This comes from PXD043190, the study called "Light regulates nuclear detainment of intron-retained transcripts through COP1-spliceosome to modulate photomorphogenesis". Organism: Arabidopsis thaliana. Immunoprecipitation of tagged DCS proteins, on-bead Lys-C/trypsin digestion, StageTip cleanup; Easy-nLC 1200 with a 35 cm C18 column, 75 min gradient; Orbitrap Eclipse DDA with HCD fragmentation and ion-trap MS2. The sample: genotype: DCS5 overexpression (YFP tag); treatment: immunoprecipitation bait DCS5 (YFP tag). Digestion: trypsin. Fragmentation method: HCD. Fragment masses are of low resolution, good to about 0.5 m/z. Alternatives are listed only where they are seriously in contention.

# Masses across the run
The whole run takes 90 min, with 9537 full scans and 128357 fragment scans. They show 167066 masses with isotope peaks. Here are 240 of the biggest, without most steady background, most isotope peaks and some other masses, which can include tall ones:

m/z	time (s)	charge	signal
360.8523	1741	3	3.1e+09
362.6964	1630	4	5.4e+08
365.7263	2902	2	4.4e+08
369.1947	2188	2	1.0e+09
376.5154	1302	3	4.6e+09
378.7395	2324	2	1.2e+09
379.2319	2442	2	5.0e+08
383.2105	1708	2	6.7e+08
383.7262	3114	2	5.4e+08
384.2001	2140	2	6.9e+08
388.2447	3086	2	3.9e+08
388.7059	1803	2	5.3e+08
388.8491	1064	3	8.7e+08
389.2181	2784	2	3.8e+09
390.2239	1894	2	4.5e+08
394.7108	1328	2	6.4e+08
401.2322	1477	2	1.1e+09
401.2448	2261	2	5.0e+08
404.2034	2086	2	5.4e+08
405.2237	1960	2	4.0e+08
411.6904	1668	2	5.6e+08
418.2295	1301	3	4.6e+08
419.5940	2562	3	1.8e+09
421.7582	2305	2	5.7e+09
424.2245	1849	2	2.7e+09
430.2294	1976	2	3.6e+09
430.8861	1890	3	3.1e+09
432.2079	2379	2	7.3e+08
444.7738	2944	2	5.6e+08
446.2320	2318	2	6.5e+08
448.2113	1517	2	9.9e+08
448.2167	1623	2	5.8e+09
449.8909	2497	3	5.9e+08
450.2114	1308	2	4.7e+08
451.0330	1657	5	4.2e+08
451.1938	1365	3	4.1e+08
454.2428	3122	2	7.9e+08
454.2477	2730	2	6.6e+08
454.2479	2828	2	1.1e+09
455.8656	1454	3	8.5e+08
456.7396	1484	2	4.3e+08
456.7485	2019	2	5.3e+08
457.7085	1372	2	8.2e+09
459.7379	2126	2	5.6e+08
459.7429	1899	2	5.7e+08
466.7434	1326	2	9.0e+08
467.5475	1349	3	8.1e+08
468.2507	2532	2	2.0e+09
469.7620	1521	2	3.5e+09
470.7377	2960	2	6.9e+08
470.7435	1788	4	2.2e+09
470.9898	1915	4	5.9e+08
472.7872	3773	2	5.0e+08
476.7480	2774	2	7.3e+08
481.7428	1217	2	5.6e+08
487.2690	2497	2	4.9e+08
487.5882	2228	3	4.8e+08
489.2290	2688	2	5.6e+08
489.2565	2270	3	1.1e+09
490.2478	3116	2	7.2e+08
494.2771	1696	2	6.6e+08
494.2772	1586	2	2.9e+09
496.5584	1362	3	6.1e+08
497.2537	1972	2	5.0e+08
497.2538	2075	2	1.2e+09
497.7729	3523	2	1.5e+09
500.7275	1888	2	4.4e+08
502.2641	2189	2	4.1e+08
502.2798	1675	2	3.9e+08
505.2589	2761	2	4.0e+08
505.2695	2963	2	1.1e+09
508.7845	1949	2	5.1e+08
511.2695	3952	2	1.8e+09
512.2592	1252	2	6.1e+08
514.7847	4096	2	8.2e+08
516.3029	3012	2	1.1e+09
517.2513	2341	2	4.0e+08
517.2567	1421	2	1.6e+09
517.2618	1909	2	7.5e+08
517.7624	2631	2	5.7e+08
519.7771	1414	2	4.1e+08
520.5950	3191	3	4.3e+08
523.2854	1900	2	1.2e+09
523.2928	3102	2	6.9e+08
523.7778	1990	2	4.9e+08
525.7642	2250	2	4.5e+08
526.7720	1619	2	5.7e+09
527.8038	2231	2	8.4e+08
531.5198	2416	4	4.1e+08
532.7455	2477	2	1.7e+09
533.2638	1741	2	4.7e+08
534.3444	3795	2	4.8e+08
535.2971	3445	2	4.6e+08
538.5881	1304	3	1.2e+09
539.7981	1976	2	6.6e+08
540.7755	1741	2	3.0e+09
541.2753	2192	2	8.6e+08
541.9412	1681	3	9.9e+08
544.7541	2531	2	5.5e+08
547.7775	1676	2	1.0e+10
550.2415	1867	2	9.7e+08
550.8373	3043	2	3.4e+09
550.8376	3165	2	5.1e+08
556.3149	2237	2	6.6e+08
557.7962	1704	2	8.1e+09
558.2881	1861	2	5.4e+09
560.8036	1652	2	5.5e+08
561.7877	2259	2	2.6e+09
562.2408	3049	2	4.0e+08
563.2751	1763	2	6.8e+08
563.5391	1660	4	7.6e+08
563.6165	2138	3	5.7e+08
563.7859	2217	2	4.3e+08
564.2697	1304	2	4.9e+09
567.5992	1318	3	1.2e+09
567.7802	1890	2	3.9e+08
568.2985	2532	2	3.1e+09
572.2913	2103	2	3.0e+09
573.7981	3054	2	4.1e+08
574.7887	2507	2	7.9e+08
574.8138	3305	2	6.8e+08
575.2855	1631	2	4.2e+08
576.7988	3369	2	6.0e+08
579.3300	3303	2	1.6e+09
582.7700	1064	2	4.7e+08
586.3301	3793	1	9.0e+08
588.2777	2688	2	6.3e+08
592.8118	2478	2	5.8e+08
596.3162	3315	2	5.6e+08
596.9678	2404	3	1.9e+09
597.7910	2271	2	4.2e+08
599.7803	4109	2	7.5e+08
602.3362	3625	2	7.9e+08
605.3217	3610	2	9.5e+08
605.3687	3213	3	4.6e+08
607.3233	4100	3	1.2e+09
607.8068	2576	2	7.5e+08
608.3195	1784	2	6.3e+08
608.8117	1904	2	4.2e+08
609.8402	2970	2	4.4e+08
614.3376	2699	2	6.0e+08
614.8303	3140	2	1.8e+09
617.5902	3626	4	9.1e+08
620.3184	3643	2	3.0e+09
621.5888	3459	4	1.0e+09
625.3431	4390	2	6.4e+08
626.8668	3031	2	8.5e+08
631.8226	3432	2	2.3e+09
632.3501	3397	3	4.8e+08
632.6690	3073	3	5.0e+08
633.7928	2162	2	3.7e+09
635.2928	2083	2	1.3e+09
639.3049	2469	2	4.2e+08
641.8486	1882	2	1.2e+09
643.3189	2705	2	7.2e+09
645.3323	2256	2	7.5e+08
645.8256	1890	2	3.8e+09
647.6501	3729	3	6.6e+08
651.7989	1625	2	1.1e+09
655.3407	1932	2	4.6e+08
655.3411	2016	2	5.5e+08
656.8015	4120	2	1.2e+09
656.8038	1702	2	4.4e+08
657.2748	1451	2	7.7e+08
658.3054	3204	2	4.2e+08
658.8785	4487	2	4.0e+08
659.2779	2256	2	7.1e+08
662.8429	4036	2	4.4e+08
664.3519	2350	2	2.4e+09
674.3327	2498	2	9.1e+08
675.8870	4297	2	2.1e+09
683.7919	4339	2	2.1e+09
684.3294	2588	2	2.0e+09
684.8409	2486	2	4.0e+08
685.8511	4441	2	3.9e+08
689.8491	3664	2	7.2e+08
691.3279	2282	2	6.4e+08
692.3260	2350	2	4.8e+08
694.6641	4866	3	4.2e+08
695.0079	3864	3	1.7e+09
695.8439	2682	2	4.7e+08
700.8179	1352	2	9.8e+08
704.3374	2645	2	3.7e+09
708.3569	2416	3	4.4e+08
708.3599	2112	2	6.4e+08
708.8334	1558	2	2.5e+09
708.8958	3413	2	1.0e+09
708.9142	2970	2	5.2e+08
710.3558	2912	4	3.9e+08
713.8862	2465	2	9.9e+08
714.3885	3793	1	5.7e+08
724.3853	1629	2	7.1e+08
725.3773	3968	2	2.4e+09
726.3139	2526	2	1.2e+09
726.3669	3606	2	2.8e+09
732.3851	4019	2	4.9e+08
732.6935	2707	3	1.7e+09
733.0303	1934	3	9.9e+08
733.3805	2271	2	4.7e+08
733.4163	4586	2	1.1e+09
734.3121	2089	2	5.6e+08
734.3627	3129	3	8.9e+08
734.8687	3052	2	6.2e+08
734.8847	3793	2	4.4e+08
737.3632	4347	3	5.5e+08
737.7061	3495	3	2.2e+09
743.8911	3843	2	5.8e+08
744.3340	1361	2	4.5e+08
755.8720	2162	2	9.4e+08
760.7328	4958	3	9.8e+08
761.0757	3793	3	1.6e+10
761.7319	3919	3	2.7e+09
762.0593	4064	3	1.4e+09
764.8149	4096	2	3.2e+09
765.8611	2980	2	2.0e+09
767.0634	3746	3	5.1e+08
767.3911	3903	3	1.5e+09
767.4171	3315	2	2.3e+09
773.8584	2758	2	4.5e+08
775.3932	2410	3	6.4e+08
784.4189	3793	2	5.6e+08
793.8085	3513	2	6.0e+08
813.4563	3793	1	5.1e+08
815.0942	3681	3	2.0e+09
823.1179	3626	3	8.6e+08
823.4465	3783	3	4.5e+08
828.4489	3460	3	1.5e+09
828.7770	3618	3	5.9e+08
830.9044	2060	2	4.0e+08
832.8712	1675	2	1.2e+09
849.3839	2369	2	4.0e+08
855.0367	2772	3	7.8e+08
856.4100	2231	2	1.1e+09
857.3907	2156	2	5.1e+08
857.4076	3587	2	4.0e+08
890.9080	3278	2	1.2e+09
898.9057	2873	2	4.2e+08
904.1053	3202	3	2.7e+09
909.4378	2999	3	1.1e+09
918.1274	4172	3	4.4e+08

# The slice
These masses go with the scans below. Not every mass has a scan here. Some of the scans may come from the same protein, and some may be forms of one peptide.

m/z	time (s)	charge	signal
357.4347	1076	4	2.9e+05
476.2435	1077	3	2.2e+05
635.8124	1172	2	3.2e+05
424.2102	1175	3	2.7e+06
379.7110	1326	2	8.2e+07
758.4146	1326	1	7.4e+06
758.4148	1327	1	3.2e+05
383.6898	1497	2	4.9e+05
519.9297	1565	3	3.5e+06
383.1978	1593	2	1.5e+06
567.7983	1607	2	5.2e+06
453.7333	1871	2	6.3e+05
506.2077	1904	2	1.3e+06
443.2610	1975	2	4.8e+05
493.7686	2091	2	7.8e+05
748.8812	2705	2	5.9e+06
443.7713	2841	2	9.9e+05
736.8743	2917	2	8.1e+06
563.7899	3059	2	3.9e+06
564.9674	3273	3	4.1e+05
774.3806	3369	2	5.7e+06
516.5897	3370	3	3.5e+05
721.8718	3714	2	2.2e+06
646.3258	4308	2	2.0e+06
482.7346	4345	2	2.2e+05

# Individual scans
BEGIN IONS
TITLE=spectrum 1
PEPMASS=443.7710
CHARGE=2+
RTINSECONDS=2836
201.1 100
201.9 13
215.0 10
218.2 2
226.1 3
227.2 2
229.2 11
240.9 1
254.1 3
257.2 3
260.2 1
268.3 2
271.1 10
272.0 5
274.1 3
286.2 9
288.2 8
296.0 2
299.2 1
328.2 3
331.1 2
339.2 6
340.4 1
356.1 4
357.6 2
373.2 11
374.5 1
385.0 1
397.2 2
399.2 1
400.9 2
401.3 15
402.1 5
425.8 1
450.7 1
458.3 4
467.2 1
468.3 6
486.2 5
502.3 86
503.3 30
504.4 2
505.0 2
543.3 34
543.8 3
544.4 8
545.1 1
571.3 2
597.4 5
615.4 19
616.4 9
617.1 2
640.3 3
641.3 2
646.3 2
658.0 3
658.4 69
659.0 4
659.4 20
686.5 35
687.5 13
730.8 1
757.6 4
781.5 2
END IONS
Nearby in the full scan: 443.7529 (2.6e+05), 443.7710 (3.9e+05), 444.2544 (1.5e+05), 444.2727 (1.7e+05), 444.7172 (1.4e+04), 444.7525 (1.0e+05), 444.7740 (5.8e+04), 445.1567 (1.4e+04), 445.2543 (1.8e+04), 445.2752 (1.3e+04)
Peak labels: y2 +LR at 288.2, y3 +I at 401.3, y4 +T at 502.3, y5 +I at 615.4, y6 +A at 686.5, y7 +A at 757.6, b2 +EA at 201.1, b5 +AIT at 486.2, y5-H2O at 597.4, b3-H2O at 254.1, b5-H2O at 468.3, a5 at 458.3, y4 iso1 at 503.3, y5 iso1 at 616.4, y6 iso1 at 687.5
Leading candidate: EAAITILR
Confidence: firm, 99%
Other contenders: none found

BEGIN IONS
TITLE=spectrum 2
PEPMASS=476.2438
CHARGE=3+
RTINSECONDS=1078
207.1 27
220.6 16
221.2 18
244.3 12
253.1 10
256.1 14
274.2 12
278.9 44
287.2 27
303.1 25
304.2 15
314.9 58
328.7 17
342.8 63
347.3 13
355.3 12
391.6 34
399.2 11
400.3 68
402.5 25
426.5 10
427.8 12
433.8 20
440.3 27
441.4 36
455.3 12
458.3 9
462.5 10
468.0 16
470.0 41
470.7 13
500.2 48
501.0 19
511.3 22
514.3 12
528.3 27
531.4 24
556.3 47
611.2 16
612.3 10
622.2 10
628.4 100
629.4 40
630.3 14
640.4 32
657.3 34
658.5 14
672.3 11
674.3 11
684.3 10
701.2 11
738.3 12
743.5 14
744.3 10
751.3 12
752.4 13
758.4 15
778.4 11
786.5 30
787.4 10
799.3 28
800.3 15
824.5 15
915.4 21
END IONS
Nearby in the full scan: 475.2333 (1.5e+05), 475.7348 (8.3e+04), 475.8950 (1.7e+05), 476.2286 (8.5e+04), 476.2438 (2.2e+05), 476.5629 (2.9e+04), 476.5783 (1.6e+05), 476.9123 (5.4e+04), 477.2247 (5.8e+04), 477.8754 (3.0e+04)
Peak labels: y2 +RK at 303.1, y3 +V at 402.5, y4 +E at 531.4, y5 +P at 628.4, y5 2+ at 314.9, y6 +D at 743.5, b3 +RFH at 441.4, b3 2+ at 221.2, b4 +D at 556.3, b4 2+ at 278.9, b5 +Q at 684.3, b6 +D at 799.3, b6 2+ at 400.3, y4-NH3 at 514.3, b2-NH3 at 287.2, b5 2+ or b8 3+ at 342.8, y5 iso1 at 629.4, b6 iso1 at 800.3
Leading candidate: RFHDQDPEVRK
Confidence: firm, 99%
Other contenders: none found

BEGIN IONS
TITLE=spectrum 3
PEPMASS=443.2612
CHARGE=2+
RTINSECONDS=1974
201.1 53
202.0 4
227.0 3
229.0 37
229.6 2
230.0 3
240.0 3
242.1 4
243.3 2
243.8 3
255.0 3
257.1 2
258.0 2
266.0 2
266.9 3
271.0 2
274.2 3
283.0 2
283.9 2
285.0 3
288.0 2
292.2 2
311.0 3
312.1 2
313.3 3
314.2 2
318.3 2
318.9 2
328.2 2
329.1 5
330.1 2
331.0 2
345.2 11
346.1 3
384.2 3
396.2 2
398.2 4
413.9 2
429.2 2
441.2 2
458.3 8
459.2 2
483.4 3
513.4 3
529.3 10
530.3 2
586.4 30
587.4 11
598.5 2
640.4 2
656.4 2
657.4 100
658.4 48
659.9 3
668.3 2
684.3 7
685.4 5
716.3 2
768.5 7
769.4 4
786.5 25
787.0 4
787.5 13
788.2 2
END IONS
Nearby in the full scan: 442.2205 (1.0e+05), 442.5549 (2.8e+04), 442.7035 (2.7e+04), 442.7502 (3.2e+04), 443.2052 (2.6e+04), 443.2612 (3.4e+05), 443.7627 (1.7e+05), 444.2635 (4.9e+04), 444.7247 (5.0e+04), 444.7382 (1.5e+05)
Peak labels: y2 +VR at 274.2, y3 +A at 345.2, y4 +I at 458.3, y4 2+ at 229.6, y5 +A at 529.3, y6 +G at 586.4, y7 +A at 657.4, y8 +E at 786.5, b2 +VE at 229.0, y2-NH3 at 257.1, y7-NH3 at 640.4, a2 at 201.1, y4 iso1 at 459.2, y5 iso1 at 530.3, y6 iso1 at 587.4, y7 iso1 at 658.4
Leading candidate: VEAGAIAVR
Confidence: firm, 99%
Other contenders: none found

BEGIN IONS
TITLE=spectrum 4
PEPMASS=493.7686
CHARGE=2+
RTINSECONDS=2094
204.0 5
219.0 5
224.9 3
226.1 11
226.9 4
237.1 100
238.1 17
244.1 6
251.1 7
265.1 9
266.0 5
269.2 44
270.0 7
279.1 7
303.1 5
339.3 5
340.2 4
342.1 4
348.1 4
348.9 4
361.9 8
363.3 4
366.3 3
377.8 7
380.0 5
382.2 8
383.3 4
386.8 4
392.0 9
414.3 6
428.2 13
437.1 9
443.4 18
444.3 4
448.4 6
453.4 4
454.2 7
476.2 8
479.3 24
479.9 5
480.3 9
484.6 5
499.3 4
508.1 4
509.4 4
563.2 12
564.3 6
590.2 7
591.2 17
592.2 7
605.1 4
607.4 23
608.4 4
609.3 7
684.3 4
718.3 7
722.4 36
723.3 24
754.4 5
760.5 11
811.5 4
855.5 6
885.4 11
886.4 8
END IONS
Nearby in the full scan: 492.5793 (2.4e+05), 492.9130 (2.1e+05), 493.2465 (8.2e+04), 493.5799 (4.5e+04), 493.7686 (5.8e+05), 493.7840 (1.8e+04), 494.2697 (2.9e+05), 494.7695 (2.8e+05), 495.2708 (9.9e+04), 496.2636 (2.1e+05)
Peak labels: y2 +HI at 269.2, y3 +I at 382.2, y4 +P at 479.3, y5 +K at 607.4, y6 +D at 722.4, y7 +Y at 885.4, y7 2+ at 443.4, b2 +TY at 265.1, b3 +D at 380.0, b7 at 855.5, b7 2+ at 428.2, y2-H2O at 251.1, a2 at 237.1, y5 iso1 at 608.4
Leading candidate: TYDKPIHI
Confidence: firm, 99%
Other contenders: none found

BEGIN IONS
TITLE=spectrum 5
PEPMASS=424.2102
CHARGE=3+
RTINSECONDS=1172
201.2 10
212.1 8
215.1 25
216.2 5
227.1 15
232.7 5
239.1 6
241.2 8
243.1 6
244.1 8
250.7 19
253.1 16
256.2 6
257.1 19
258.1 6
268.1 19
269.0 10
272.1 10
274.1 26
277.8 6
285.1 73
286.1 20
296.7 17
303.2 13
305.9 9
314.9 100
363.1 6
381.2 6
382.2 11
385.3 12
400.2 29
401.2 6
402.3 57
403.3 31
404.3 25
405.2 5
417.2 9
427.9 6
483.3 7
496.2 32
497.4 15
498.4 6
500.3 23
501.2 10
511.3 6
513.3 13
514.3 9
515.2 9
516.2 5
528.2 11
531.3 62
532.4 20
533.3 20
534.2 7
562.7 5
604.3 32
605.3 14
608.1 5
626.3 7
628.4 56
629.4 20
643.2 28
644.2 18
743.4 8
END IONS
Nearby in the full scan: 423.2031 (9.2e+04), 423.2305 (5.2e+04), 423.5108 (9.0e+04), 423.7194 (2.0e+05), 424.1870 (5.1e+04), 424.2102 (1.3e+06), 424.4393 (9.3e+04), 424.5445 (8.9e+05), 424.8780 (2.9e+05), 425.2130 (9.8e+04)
Relative to scan 2, this peptide measures about 156.10 Da lighter. The peaks in common include scan 2's y2, y3, y4, y5, y5 2+ and y6. Moved by the same mass: that scan's b3 to 285.1 (b2 here), b4 to 400.2 (b3 here), b5 to 528.2 (b4 here), b6 to 643.2 (b5 here).
Peak labels: y2 +RK at 303.2, y3 +V at 402.3, y4 +E at 531.3, y5 +P at 628.4, y5 2+ at 314.9, y6 +D at 743.4, b2 +FH at 285.1, b3 +D at 400.2, b4 +Q at 528.2, b5 +D at 643.2, y3-NH3 at 385.3, y4-H2O at 513.3, b4-NH3 at 511.3, a2 at 257.1, a4 at 500.3, b3 iso1 at 401.2, y4 iso1 at 532.4, y5 iso1 at 629.4
Leading candidate: FHDQDPEVRK
Confidence: firm, 99%
Other contenders: none found

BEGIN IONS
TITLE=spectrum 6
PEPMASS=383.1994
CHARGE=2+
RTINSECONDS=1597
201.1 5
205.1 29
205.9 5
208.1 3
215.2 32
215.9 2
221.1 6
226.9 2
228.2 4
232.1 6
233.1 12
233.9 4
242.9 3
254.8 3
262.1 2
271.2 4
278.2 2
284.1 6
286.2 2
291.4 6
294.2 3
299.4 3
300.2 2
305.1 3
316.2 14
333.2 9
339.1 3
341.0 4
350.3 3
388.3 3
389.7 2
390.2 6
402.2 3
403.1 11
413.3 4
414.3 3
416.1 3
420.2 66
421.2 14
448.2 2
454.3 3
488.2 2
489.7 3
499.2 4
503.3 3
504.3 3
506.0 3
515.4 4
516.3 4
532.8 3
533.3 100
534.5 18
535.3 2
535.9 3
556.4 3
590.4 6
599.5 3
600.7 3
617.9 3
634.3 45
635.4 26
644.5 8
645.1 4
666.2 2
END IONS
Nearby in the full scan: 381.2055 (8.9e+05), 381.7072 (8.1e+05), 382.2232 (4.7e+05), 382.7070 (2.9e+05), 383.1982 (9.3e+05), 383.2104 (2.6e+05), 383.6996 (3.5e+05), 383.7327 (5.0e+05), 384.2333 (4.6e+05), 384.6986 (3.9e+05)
Peak labels: y2 +GR at 232.1, y3 +T at 333.2, y4 +S at 420.2, y5 +I at 533.3, y6 +T at 634.3, b2 +MT at 233.1, y3-NH3 at 316.2, y4-H2O at 402.2, a2 at 205.1, b2-H2O or y2-NH3 at 215.2, y4 iso1 at 421.2, y5 iso1 at 534.5
Leading candidate: MTISTGR
Confidence: firm, 99%
Other contenders: none found

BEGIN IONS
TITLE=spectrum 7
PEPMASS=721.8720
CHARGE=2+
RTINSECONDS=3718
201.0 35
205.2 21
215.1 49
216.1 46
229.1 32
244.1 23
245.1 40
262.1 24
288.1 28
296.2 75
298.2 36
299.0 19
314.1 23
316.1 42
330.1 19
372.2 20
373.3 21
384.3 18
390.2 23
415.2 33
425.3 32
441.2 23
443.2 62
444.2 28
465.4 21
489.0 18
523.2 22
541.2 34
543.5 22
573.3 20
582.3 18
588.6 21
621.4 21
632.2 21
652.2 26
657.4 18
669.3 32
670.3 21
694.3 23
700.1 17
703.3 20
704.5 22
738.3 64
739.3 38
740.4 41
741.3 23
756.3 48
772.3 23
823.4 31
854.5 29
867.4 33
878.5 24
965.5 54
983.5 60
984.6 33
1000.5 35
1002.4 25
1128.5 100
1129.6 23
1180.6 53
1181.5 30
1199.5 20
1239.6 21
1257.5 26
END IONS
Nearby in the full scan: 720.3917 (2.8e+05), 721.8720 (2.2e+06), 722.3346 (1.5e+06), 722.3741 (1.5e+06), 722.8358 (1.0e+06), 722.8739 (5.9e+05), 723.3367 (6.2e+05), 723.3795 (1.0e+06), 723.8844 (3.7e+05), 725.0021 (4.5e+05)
Peak labels: y2 +IL at 245.1, y7 at 703.3, y10 +PAE at 1000.5, b2 +LT at 215.1, b3 +V at 314.1, b4 +E at 443.2, b7 +PAE at 740.4, b9 +GG at 854.5, b10 +E at 983.5, b3-H2O at 296.2, b4-H2O at 425.3, b12-H2O at 1180.6, a4 at 415.2, b7 iso1 at 741.3, b10 iso1 at 984.6
Leading candidate: LTVEPAEGGEQSIL
Confidence: firm, 99%
Other contenders: none found

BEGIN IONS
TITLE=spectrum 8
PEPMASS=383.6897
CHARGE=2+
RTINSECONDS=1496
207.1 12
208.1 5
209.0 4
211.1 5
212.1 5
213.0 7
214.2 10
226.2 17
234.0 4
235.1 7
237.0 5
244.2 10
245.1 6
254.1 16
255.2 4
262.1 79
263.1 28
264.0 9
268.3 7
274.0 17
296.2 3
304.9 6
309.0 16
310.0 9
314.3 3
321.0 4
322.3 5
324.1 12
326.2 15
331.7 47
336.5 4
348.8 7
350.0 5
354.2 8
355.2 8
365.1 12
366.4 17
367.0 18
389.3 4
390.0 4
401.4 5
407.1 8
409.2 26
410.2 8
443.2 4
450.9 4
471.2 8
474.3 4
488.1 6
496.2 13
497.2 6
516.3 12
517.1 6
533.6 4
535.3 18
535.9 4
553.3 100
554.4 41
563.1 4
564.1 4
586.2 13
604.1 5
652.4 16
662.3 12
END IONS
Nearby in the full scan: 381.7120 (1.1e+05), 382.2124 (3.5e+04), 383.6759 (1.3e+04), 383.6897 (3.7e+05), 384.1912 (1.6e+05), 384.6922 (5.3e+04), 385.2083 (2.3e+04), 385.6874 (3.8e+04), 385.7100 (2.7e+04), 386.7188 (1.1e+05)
Peak labels: y2 +DK at 262.1, y3 +F at 409.2, y4 +S at 496.2, y5 +G at 553.3, y6 +V at 652.4, b2 +NV at 214.2, y2-H2O at 244.2, b3-NH3 at 254.1, y3 iso1 at 410.2, y4 iso1 at 497.2, y5 iso1 at 554.4
Leading candidate: NVGSFDK
Confidence: firm, 98%
Other contenders: none found

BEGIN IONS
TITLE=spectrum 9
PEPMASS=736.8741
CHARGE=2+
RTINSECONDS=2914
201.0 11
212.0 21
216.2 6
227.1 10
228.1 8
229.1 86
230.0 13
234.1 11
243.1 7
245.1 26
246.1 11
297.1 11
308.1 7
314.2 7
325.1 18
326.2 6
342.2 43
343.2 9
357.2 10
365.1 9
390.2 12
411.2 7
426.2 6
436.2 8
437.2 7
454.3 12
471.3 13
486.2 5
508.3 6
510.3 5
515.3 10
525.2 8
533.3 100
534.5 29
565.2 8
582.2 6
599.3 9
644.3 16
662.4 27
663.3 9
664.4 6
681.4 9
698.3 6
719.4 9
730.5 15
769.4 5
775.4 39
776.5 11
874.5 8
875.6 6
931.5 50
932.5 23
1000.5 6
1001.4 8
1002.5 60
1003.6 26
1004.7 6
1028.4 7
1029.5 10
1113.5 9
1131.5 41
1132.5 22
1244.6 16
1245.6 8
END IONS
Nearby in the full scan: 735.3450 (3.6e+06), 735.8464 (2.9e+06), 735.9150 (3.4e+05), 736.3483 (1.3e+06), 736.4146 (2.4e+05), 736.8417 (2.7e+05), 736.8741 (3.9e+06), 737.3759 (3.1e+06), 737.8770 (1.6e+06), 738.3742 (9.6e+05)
Peak labels: y2 +SK at 234.1, y3 +M at 365.1, y4 +A at 436.2, y5 +P at 533.3, y6 +E at 662.4, y7 +I at 775.4, y8 +V at 874.5, y9 +G at 931.5, y10 +A at 1002.5, y11 +E at 1131.5, y12 +L at 1244.6, b2 +NN at 229.1, b3 +L at 342.2, b4 +E at 471.3, b6 +AG at 599.3, b7 +V at 698.3, y2-H2O at 216.2, y5-H2O at 515.3, y6-H2O at 644.3, y11-H2O at 1113.5, b2-NH3 at 212.0, b3-NH3 at 325.1, b4-NH3 at 454.3, b5-NH3 at 525.2, b6-NH3 at 582.2, b7-NH3 at 681.4, a2 at 201.0, a3 at 314.2, y6 iso1 at 663.3, y7 iso1 at 776.5, y8 iso1 at 875.6, y9 iso1 at 932.5, y10 iso1 at 1003.6, y11 iso1 at 1132.5, y12 iso1 at 1245.6
Leading candidate: NNLEAGVIEPAMSK
Confidence: firm, 99%
Other contenders: none found

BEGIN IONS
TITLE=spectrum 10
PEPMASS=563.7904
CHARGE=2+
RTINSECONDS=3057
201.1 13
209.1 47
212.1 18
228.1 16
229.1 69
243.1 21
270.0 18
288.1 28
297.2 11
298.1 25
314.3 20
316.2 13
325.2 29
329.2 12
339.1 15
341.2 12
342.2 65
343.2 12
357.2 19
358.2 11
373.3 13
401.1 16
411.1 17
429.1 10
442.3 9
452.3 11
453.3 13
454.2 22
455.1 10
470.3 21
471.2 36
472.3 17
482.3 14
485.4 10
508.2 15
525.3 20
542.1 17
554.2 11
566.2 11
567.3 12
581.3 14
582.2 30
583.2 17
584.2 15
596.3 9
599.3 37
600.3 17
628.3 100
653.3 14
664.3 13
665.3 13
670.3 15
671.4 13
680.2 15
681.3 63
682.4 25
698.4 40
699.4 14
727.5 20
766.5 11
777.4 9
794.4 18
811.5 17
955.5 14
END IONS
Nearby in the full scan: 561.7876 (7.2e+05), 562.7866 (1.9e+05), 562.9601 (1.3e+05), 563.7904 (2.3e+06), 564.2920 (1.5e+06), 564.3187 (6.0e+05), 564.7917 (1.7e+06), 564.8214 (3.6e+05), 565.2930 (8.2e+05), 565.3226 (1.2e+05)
Compared with scan 9, this peptide measures about 346.17 Da lighter. Recurring here: that scan's b2, b3, b4, b6 and b7. Moved by the same mass: scan 9's y6 to 316.2 (y3 here), y7 to 429.1 (y4 here).
Peak labels: y3 +EPA at 316.2, y4 +I at 429.1, b2 +NN at 229.1, b3 +L at 342.2, b4 +E at 471.2, b6 +AG at 599.3, b7 +V at 698.4, b8 +I at 811.5, y3-H2O at 298.1, y6-H2O at 567.3, b2-NH3 at 212.1, b3-NH3 at 325.2, b4-NH3 at 454.2, b5-NH3 at 525.3, b6-H2O at 581.3, b6-NH3 at 582.2, b7-NH3 at 681.3, b8-NH3 at 794.4, a2 at 201.1, a3 at 314.3, b6 iso1 at 600.3, b7-NH3 iso1 at 682.4, b7 iso1 at 699.4
Leading candidate: NNLEAGVIEPA
Confidence: firm, 98%
Other contenders: none found

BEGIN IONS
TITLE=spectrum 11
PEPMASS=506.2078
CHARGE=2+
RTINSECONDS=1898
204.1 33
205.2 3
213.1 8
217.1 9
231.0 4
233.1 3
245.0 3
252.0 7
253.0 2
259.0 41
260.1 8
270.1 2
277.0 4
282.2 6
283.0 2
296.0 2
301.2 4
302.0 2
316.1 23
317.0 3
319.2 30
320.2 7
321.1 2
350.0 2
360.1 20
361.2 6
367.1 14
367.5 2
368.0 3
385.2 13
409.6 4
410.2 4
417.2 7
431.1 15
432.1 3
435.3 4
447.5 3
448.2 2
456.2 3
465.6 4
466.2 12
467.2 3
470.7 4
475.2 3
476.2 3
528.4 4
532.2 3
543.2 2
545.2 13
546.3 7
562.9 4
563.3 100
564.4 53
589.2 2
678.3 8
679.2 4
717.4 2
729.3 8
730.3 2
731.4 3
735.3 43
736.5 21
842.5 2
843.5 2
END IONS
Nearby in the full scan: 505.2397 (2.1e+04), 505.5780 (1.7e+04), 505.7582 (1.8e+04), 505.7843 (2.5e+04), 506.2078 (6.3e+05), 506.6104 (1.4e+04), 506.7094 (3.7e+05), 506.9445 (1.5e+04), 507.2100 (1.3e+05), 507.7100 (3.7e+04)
Peak labels: y2 +GK at 204.1, y3 +D at 319.2, y4 +F at 466.2, y5 +P at 563.3, y6 +D at 678.3, y7 +G at 735.3, b2 +EM(+15.99) at 277.0, y3-H2O at 301.2, y4-H2O at 448.2, y5-H2O at 545.2, y7-H2O at 717.4, b2-H2O at 259.0, b3-H2O at 316.1, b4-H2O at 431.1, b4-H2O iso1 at 432.1, y4 iso1 at 467.2, y6 iso1 at 679.2, y7 iso1 at 736.5
Leading candidate: EM(+15.99)GDPFDGK
Confidence: firm, 99%
Other contenders: none found

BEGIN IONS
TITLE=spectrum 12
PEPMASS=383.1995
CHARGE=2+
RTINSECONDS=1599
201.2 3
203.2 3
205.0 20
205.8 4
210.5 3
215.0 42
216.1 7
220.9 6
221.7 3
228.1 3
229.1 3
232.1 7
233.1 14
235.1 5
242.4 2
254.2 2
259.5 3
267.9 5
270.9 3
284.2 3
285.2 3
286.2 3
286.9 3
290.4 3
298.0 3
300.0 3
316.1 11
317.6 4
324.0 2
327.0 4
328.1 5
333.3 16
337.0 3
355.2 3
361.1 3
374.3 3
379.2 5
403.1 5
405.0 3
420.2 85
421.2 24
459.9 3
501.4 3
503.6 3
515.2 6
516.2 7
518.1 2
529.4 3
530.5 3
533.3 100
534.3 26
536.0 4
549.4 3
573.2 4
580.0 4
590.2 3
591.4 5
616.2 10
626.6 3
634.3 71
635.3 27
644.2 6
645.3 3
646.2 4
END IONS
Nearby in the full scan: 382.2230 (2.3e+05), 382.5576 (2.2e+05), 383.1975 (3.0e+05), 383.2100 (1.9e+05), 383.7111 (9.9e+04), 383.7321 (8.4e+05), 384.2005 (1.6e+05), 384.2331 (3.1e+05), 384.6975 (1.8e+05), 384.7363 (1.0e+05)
Same precursor as scan 6 and at about the same time. The peaks in common include scan 6's b2, y2, y3, y4, y5 and y6.
Peak labels: y2 +GR at 232.1, y3 +T at 333.3, y4 +S at 420.2, y5 +I at 533.3, y6 +T at 634.3, b2 +MT at 233.1, y3-NH3 at 316.1, y5-H2O at 515.2, b2-H2O at 215.0, b6-H2O at 573.2, a2 at 205.0, y4 iso1 at 421.2, y6 iso1 at 635.3
Leading candidate: MTISTGR
Confidence: firm, 99%
Other contenders: none found

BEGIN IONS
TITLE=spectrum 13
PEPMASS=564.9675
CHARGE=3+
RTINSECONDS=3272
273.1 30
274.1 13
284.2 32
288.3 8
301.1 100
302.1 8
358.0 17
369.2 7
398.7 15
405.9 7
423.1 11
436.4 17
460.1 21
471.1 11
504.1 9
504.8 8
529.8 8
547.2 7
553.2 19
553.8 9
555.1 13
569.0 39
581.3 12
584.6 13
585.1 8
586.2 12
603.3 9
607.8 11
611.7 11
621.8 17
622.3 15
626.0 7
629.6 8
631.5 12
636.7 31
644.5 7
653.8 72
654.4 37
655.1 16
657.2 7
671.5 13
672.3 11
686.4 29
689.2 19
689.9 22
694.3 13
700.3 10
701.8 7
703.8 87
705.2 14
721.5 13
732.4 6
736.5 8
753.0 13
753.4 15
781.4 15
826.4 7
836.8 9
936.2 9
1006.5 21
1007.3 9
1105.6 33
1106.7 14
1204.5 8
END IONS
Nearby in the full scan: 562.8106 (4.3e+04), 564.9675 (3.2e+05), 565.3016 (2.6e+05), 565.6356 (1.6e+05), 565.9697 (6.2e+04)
Peak labels: y3 +VGL at 288.3, b2 +YH at 301.1, b4 +GL at 471.1, b5 +D at 586.2, b10 2+ at 569.0, b12 2+ +IG at 653.8, b12 3+ at 436.4, b13 2+ +V at 703.8, b14 2+ +V at 753.4, b15 2+ +G at 781.4, y4-H2O at 369.2, a2 at 273.1, b3 or b6 2+ at 358.0, y7 or b13-H2O 2+ at 694.3
Leading candidate: YHGLDKPGMHIGVVGL
Confidence: firm, 99%
Other contenders: none found

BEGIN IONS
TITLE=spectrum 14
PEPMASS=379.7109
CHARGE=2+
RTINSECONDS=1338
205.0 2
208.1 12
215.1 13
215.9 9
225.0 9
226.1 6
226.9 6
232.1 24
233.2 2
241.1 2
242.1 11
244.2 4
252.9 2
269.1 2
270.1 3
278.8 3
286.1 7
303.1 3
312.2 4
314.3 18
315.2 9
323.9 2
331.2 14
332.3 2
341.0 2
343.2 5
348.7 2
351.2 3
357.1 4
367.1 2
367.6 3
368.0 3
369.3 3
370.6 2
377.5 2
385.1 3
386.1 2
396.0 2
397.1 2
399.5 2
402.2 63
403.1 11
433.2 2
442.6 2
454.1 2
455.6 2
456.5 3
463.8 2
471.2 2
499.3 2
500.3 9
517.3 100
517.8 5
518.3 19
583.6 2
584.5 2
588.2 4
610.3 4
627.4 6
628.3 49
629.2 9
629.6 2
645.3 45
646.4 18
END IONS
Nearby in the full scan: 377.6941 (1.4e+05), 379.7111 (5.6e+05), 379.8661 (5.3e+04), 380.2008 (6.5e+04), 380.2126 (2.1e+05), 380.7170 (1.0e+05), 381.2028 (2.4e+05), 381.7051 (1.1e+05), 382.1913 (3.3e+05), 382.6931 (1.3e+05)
Peak labels: y2 +GR at 232.1, y3 +V at 331.2, y4 +A at 402.2, y5 +D at 517.3, y6 +Q at 645.3, b2 +LQ at 242.1, y2-NH3 at 215.1, y5-NH3 at 500.3, y6-H2O at 627.4, y6-NH3 at 628.3, b2-NH3 at 225.0, y3-NH3 or y6-H2O 2+ at 314.3, y4 iso1 at 403.1, y6-NH3 iso1 at 629.2, y6 iso1 at 646.4
Leading candidate: LQDAVGR
Confidence: firm, 99%
Other contenders: none found

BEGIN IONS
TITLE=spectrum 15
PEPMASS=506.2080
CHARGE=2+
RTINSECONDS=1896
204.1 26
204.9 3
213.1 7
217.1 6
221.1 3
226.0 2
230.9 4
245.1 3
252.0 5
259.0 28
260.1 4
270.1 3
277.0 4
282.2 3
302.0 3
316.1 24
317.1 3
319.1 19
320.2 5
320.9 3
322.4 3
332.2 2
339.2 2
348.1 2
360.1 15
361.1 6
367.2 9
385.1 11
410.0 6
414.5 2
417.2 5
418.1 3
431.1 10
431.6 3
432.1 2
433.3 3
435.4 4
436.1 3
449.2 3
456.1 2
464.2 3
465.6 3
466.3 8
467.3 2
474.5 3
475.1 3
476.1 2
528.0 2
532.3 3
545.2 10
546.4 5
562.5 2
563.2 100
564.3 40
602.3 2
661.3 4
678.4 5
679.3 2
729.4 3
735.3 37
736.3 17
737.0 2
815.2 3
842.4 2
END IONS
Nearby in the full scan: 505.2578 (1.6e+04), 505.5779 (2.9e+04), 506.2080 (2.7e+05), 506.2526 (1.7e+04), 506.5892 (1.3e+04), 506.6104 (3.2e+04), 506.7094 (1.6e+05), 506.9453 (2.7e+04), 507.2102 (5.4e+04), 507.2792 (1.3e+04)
The same precursor as scan 11 and at about the same time. Shared peaks include scan 11's b2, y2, y3, y4, y5, y6 and y7.
Peak labels: y2 +GK at 204.1, y3 +D at 319.1, y4 +F at 466.3, y5 +P at 563.2, y6 +D at 678.4, y7 +G at 735.3, b2 +EM(+15.99) at 277.0, y5-H2O at 545.2, b2-H2O at 259.0, b3-H2O at 316.1, b4-H2O at 431.1, y4 iso1 at 467.3, y5 iso1 at 564.3, y6 iso1 at 679.3, y7 iso1 at 736.3
Leading candidate: EM(+15.99)GDPFDGK
Confidence: firm, 99%
Other contenders: none found

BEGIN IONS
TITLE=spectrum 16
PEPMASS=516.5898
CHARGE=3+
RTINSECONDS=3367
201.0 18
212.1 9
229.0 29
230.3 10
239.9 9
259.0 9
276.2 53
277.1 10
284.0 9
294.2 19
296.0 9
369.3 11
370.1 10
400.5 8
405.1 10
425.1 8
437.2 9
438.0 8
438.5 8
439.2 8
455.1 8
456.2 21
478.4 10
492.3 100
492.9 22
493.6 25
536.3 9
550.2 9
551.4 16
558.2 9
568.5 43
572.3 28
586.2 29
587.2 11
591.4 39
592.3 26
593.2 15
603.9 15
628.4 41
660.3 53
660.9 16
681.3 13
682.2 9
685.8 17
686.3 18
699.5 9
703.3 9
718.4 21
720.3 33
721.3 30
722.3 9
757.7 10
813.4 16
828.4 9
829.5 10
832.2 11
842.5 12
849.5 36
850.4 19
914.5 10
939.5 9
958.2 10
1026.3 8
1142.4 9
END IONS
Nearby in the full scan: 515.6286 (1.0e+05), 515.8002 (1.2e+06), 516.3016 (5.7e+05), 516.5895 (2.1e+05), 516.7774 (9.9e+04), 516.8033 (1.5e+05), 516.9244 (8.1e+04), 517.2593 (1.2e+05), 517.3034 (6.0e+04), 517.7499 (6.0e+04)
Peak labels: y2 +TR at 276.2, y4 +SE at 492.3, y5 +V at 591.4, y6 +E at 720.3, y7 +E at 849.5, b6 at 699.5, b7 +E at 828.4, b10 2+ +EVS at 572.3, y6-NH3 at 703.3, b4-NH3 at 456.2, b8-H2O at 939.5, y7 iso1 at 850.4
Leading candidate: QQESLLEEVSETR
Confidence: firm, 99%
Other contenders: none found

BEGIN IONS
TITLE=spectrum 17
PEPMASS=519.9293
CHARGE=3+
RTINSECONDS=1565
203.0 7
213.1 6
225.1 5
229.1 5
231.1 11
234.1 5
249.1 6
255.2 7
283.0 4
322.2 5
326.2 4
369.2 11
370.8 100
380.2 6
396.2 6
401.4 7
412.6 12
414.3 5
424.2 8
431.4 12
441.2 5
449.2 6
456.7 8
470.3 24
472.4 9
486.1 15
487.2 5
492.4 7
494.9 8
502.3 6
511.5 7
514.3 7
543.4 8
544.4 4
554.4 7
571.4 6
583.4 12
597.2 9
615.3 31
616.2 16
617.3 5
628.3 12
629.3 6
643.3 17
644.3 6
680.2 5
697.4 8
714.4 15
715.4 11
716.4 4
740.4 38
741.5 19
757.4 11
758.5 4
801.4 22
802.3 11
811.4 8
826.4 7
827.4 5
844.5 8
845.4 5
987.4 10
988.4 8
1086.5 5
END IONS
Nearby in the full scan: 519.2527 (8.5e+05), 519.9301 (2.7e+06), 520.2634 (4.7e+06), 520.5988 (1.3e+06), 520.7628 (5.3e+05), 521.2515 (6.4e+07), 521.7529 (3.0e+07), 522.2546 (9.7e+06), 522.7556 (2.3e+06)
Peak labels: y2 +SK at 234.1, y4 +DH at 486.1, y5 +E at 615.3, y6 +V at 714.4, y7 +S at 801.4, y7 2+ at 401.4, y9 +GE at 987.4, y10 +V at 1086.5, b5 at 571.4, b6 +G at 628.3, b7 +E at 757.4, b8 +S at 844.5, y5-H2O at 597.2, b2-NH3 at 225.1, b3-NH3 at 326.2, b5-NH3 at 554.4, b8-H2O at 826.4, a5 at 543.4, b4 or b9 2+ at 472.4, y4 iso1 at 487.2, y5 iso1 at 616.2, b6 iso1 at 629.3, b7 iso1 at 758.5, y7 iso1 at 802.3, b8 iso1 at 845.4
Leading candidate: KITEVGESVEDHSK
Confidence: firm, 99%
Other contenders: none found

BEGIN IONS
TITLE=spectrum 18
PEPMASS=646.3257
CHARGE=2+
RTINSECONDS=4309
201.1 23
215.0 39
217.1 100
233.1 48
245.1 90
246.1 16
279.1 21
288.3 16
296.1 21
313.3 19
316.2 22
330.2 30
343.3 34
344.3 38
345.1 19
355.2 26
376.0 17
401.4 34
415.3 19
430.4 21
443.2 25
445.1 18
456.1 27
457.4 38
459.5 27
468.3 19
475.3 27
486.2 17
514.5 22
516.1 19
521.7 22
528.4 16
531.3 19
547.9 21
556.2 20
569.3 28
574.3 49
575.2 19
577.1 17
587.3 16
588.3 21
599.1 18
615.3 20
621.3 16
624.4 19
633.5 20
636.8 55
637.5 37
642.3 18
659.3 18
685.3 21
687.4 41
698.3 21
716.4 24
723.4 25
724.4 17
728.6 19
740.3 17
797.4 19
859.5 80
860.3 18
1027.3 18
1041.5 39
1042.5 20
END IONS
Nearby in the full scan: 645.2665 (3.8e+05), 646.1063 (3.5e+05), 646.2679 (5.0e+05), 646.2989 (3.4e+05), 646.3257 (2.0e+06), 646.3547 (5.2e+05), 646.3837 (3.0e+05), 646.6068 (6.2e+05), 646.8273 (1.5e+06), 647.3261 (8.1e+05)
Peak labels: y2 +IT at 233.1, b2 +ML at 245.1, b3 +V at 344.3, b5 +DD at 574.3, b6 +I at 687.4, b8 +GD at 859.5, y4-H2O at 415.3, y6-H2O at 587.3, b5-H2O at 556.2, b10-H2O at 1041.5, a2 at 217.1, a7 at 716.4, a3 or y3-H2O at 316.2, prec-H2O 2+ at 636.8, b5 iso1 at 575.2, b8 iso1 at 860.3, b10-H2O iso1 at 1042.5
Leading candidate: MLVDDIGDVTIT
Confidence: firm, 99%
Other contenders: none found

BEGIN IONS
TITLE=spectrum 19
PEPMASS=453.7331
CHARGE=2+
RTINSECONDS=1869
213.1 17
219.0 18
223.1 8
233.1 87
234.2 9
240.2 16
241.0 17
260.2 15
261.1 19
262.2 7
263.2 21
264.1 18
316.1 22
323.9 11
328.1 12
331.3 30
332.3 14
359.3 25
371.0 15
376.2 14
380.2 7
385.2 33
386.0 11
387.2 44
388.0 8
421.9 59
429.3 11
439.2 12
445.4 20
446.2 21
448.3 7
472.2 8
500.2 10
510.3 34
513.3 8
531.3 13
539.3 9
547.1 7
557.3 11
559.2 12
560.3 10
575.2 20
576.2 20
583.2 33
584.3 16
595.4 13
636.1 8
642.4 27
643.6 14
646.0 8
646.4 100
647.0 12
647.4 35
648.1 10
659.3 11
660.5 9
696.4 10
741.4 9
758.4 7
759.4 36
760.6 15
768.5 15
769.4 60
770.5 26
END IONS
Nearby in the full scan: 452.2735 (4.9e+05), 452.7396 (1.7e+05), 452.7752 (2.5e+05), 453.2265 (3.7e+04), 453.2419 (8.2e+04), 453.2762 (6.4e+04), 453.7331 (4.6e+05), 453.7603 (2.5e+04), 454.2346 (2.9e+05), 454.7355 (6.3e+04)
Peak labels: y2 +IK at 260.2, y3 +A at 331.3, y4 +D at 446.2, y5 +E at 575.2, y6 +A at 646.4, y7 +L at 759.4, y7 2+ at 380.2, b2 +M(+15.99)L at 261.1, b5 +AED at 576.2, y4-NH3 at 429.3, y5-H2O at 557.3, y7-H2O at 741.4, a2 at 233.1
Leading candidate: M(+15.99)LAEDAIK
Confidence: firm, 99%
Other contenders: none found

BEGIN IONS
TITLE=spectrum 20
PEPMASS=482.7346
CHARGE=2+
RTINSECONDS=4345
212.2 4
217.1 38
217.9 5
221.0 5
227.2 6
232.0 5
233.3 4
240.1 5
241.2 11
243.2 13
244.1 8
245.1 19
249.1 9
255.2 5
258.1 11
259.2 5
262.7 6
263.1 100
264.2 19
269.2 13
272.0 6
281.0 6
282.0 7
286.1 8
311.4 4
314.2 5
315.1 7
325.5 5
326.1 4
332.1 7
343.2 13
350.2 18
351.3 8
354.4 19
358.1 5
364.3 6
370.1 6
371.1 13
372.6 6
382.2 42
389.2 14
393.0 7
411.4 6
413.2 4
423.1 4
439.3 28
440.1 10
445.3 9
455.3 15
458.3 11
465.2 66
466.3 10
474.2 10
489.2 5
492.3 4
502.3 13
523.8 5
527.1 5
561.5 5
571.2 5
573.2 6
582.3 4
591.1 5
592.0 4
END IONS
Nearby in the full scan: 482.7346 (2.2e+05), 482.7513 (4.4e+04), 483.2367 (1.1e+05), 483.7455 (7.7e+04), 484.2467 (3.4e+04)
Peak labels: y2 +PF at 263.1, y3 +S at 350.2, b2 +DE at 245.1, b3 +S at 332.1, b4 +G at 389.2, b5 +I at 502.3, b3-H2O at 314.2, b4-H2O at 371.1, a2 at 217.1
Leading candidate: DESGILSPF
Confidence: firm, 99%
Other contenders: none found

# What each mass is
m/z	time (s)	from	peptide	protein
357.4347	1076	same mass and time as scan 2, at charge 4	RFHDQDPEVRK	GSL-OH
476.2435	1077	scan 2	RFHDQDPEVRK	GSL-OH
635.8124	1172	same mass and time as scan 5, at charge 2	FHDQDPEVRK	GSL-OH
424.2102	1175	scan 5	FHDQDPEVRK	GSL-OH
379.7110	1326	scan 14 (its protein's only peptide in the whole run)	LQDAVGR	SCD1 (rests on one peptide)
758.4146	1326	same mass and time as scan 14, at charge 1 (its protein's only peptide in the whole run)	LQDAVGR	SCD1 (rests on one peptide)
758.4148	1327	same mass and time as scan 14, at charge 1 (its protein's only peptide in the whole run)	LQDAVGR	SCD1 (rests on one peptide)
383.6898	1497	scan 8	NVGSFDK	ISU1 (or a close relative)
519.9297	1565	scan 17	KITEVGESVEDHSK	At3g28270
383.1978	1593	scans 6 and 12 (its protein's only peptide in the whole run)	MTISTGR	hypothetical protein (A0A5S9XAE5) (rests on one peptide)
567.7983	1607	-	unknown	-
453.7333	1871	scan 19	M(+15.99)LAEDAIK	ISU1 (or a close relative)
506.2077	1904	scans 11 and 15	EM(+15.99)GDPFDGK	At3g28270
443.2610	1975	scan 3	VEAGAIAVR	CCT1
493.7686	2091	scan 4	TYDKPIHI	LPD1
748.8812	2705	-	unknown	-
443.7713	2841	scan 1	EAAITILR	CCT1
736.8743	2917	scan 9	NNLEAGVIEPAMSK	CCT1
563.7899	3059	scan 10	NNLEAGVIEPA	CCT1
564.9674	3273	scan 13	YHGLDKPGMHIGVVGL	CAD7 (or a close relative)
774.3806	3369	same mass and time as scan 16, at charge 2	QQESLLEEVSETR	At3g28270
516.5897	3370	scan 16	QQESLLEEVSETR	At3g28270
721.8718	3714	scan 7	LTVEPAEGGEQSIL	LPD1
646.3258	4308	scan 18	MLVDDIGDVTIT	CCT1
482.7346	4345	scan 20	DESGILSPF	CAD7

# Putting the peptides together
- Scans 1, 3, 9, 10 and 18: 5 peptides of T-complex protein 1 subunit alpha (CCT1, P28769). These scans cover residues 47-58, 304-312, 500-513 and 522-529 of its 545 residues.
- Scans 2 and 5: 2 peptides of Probable 2-oxoacid dependent dioxygenase (GSL-OH, Q9SKK4). These scans cover residues 108-118 of its 359 residues.
- Scans 4 and 7: 2 peptides of Dihydrolipoyl dehydrogenase 1, mitochondrial (LPD1, Q9M5K3). These scans cover residues 290-303 and 500-507 of its 507 residues.
- Scans 8 and 19: 2 peptides of Iron-sulfur cluster assembly protein 1 (ISU1, O49627). These scans cover residues 42-48 and 135-142 of its 167 residues. Each could also come from a close relative.
- Scans 11, 15, 16 and 17: 3 peptides of UPF0496 protein At3g28270 (At3g28270, Q9LHD9). These scans cover residues 163-171, 183-195 and 346-359 of its 374 residues.
- Scans 13 and 20: 2 peptides of Cinnamyl alcohol dehydrogenase 7 (CAD7, Q02971). These scans cover residues 16-24 and 173-188 of its 357 residues. 1 of the peptides could also come from a close relative.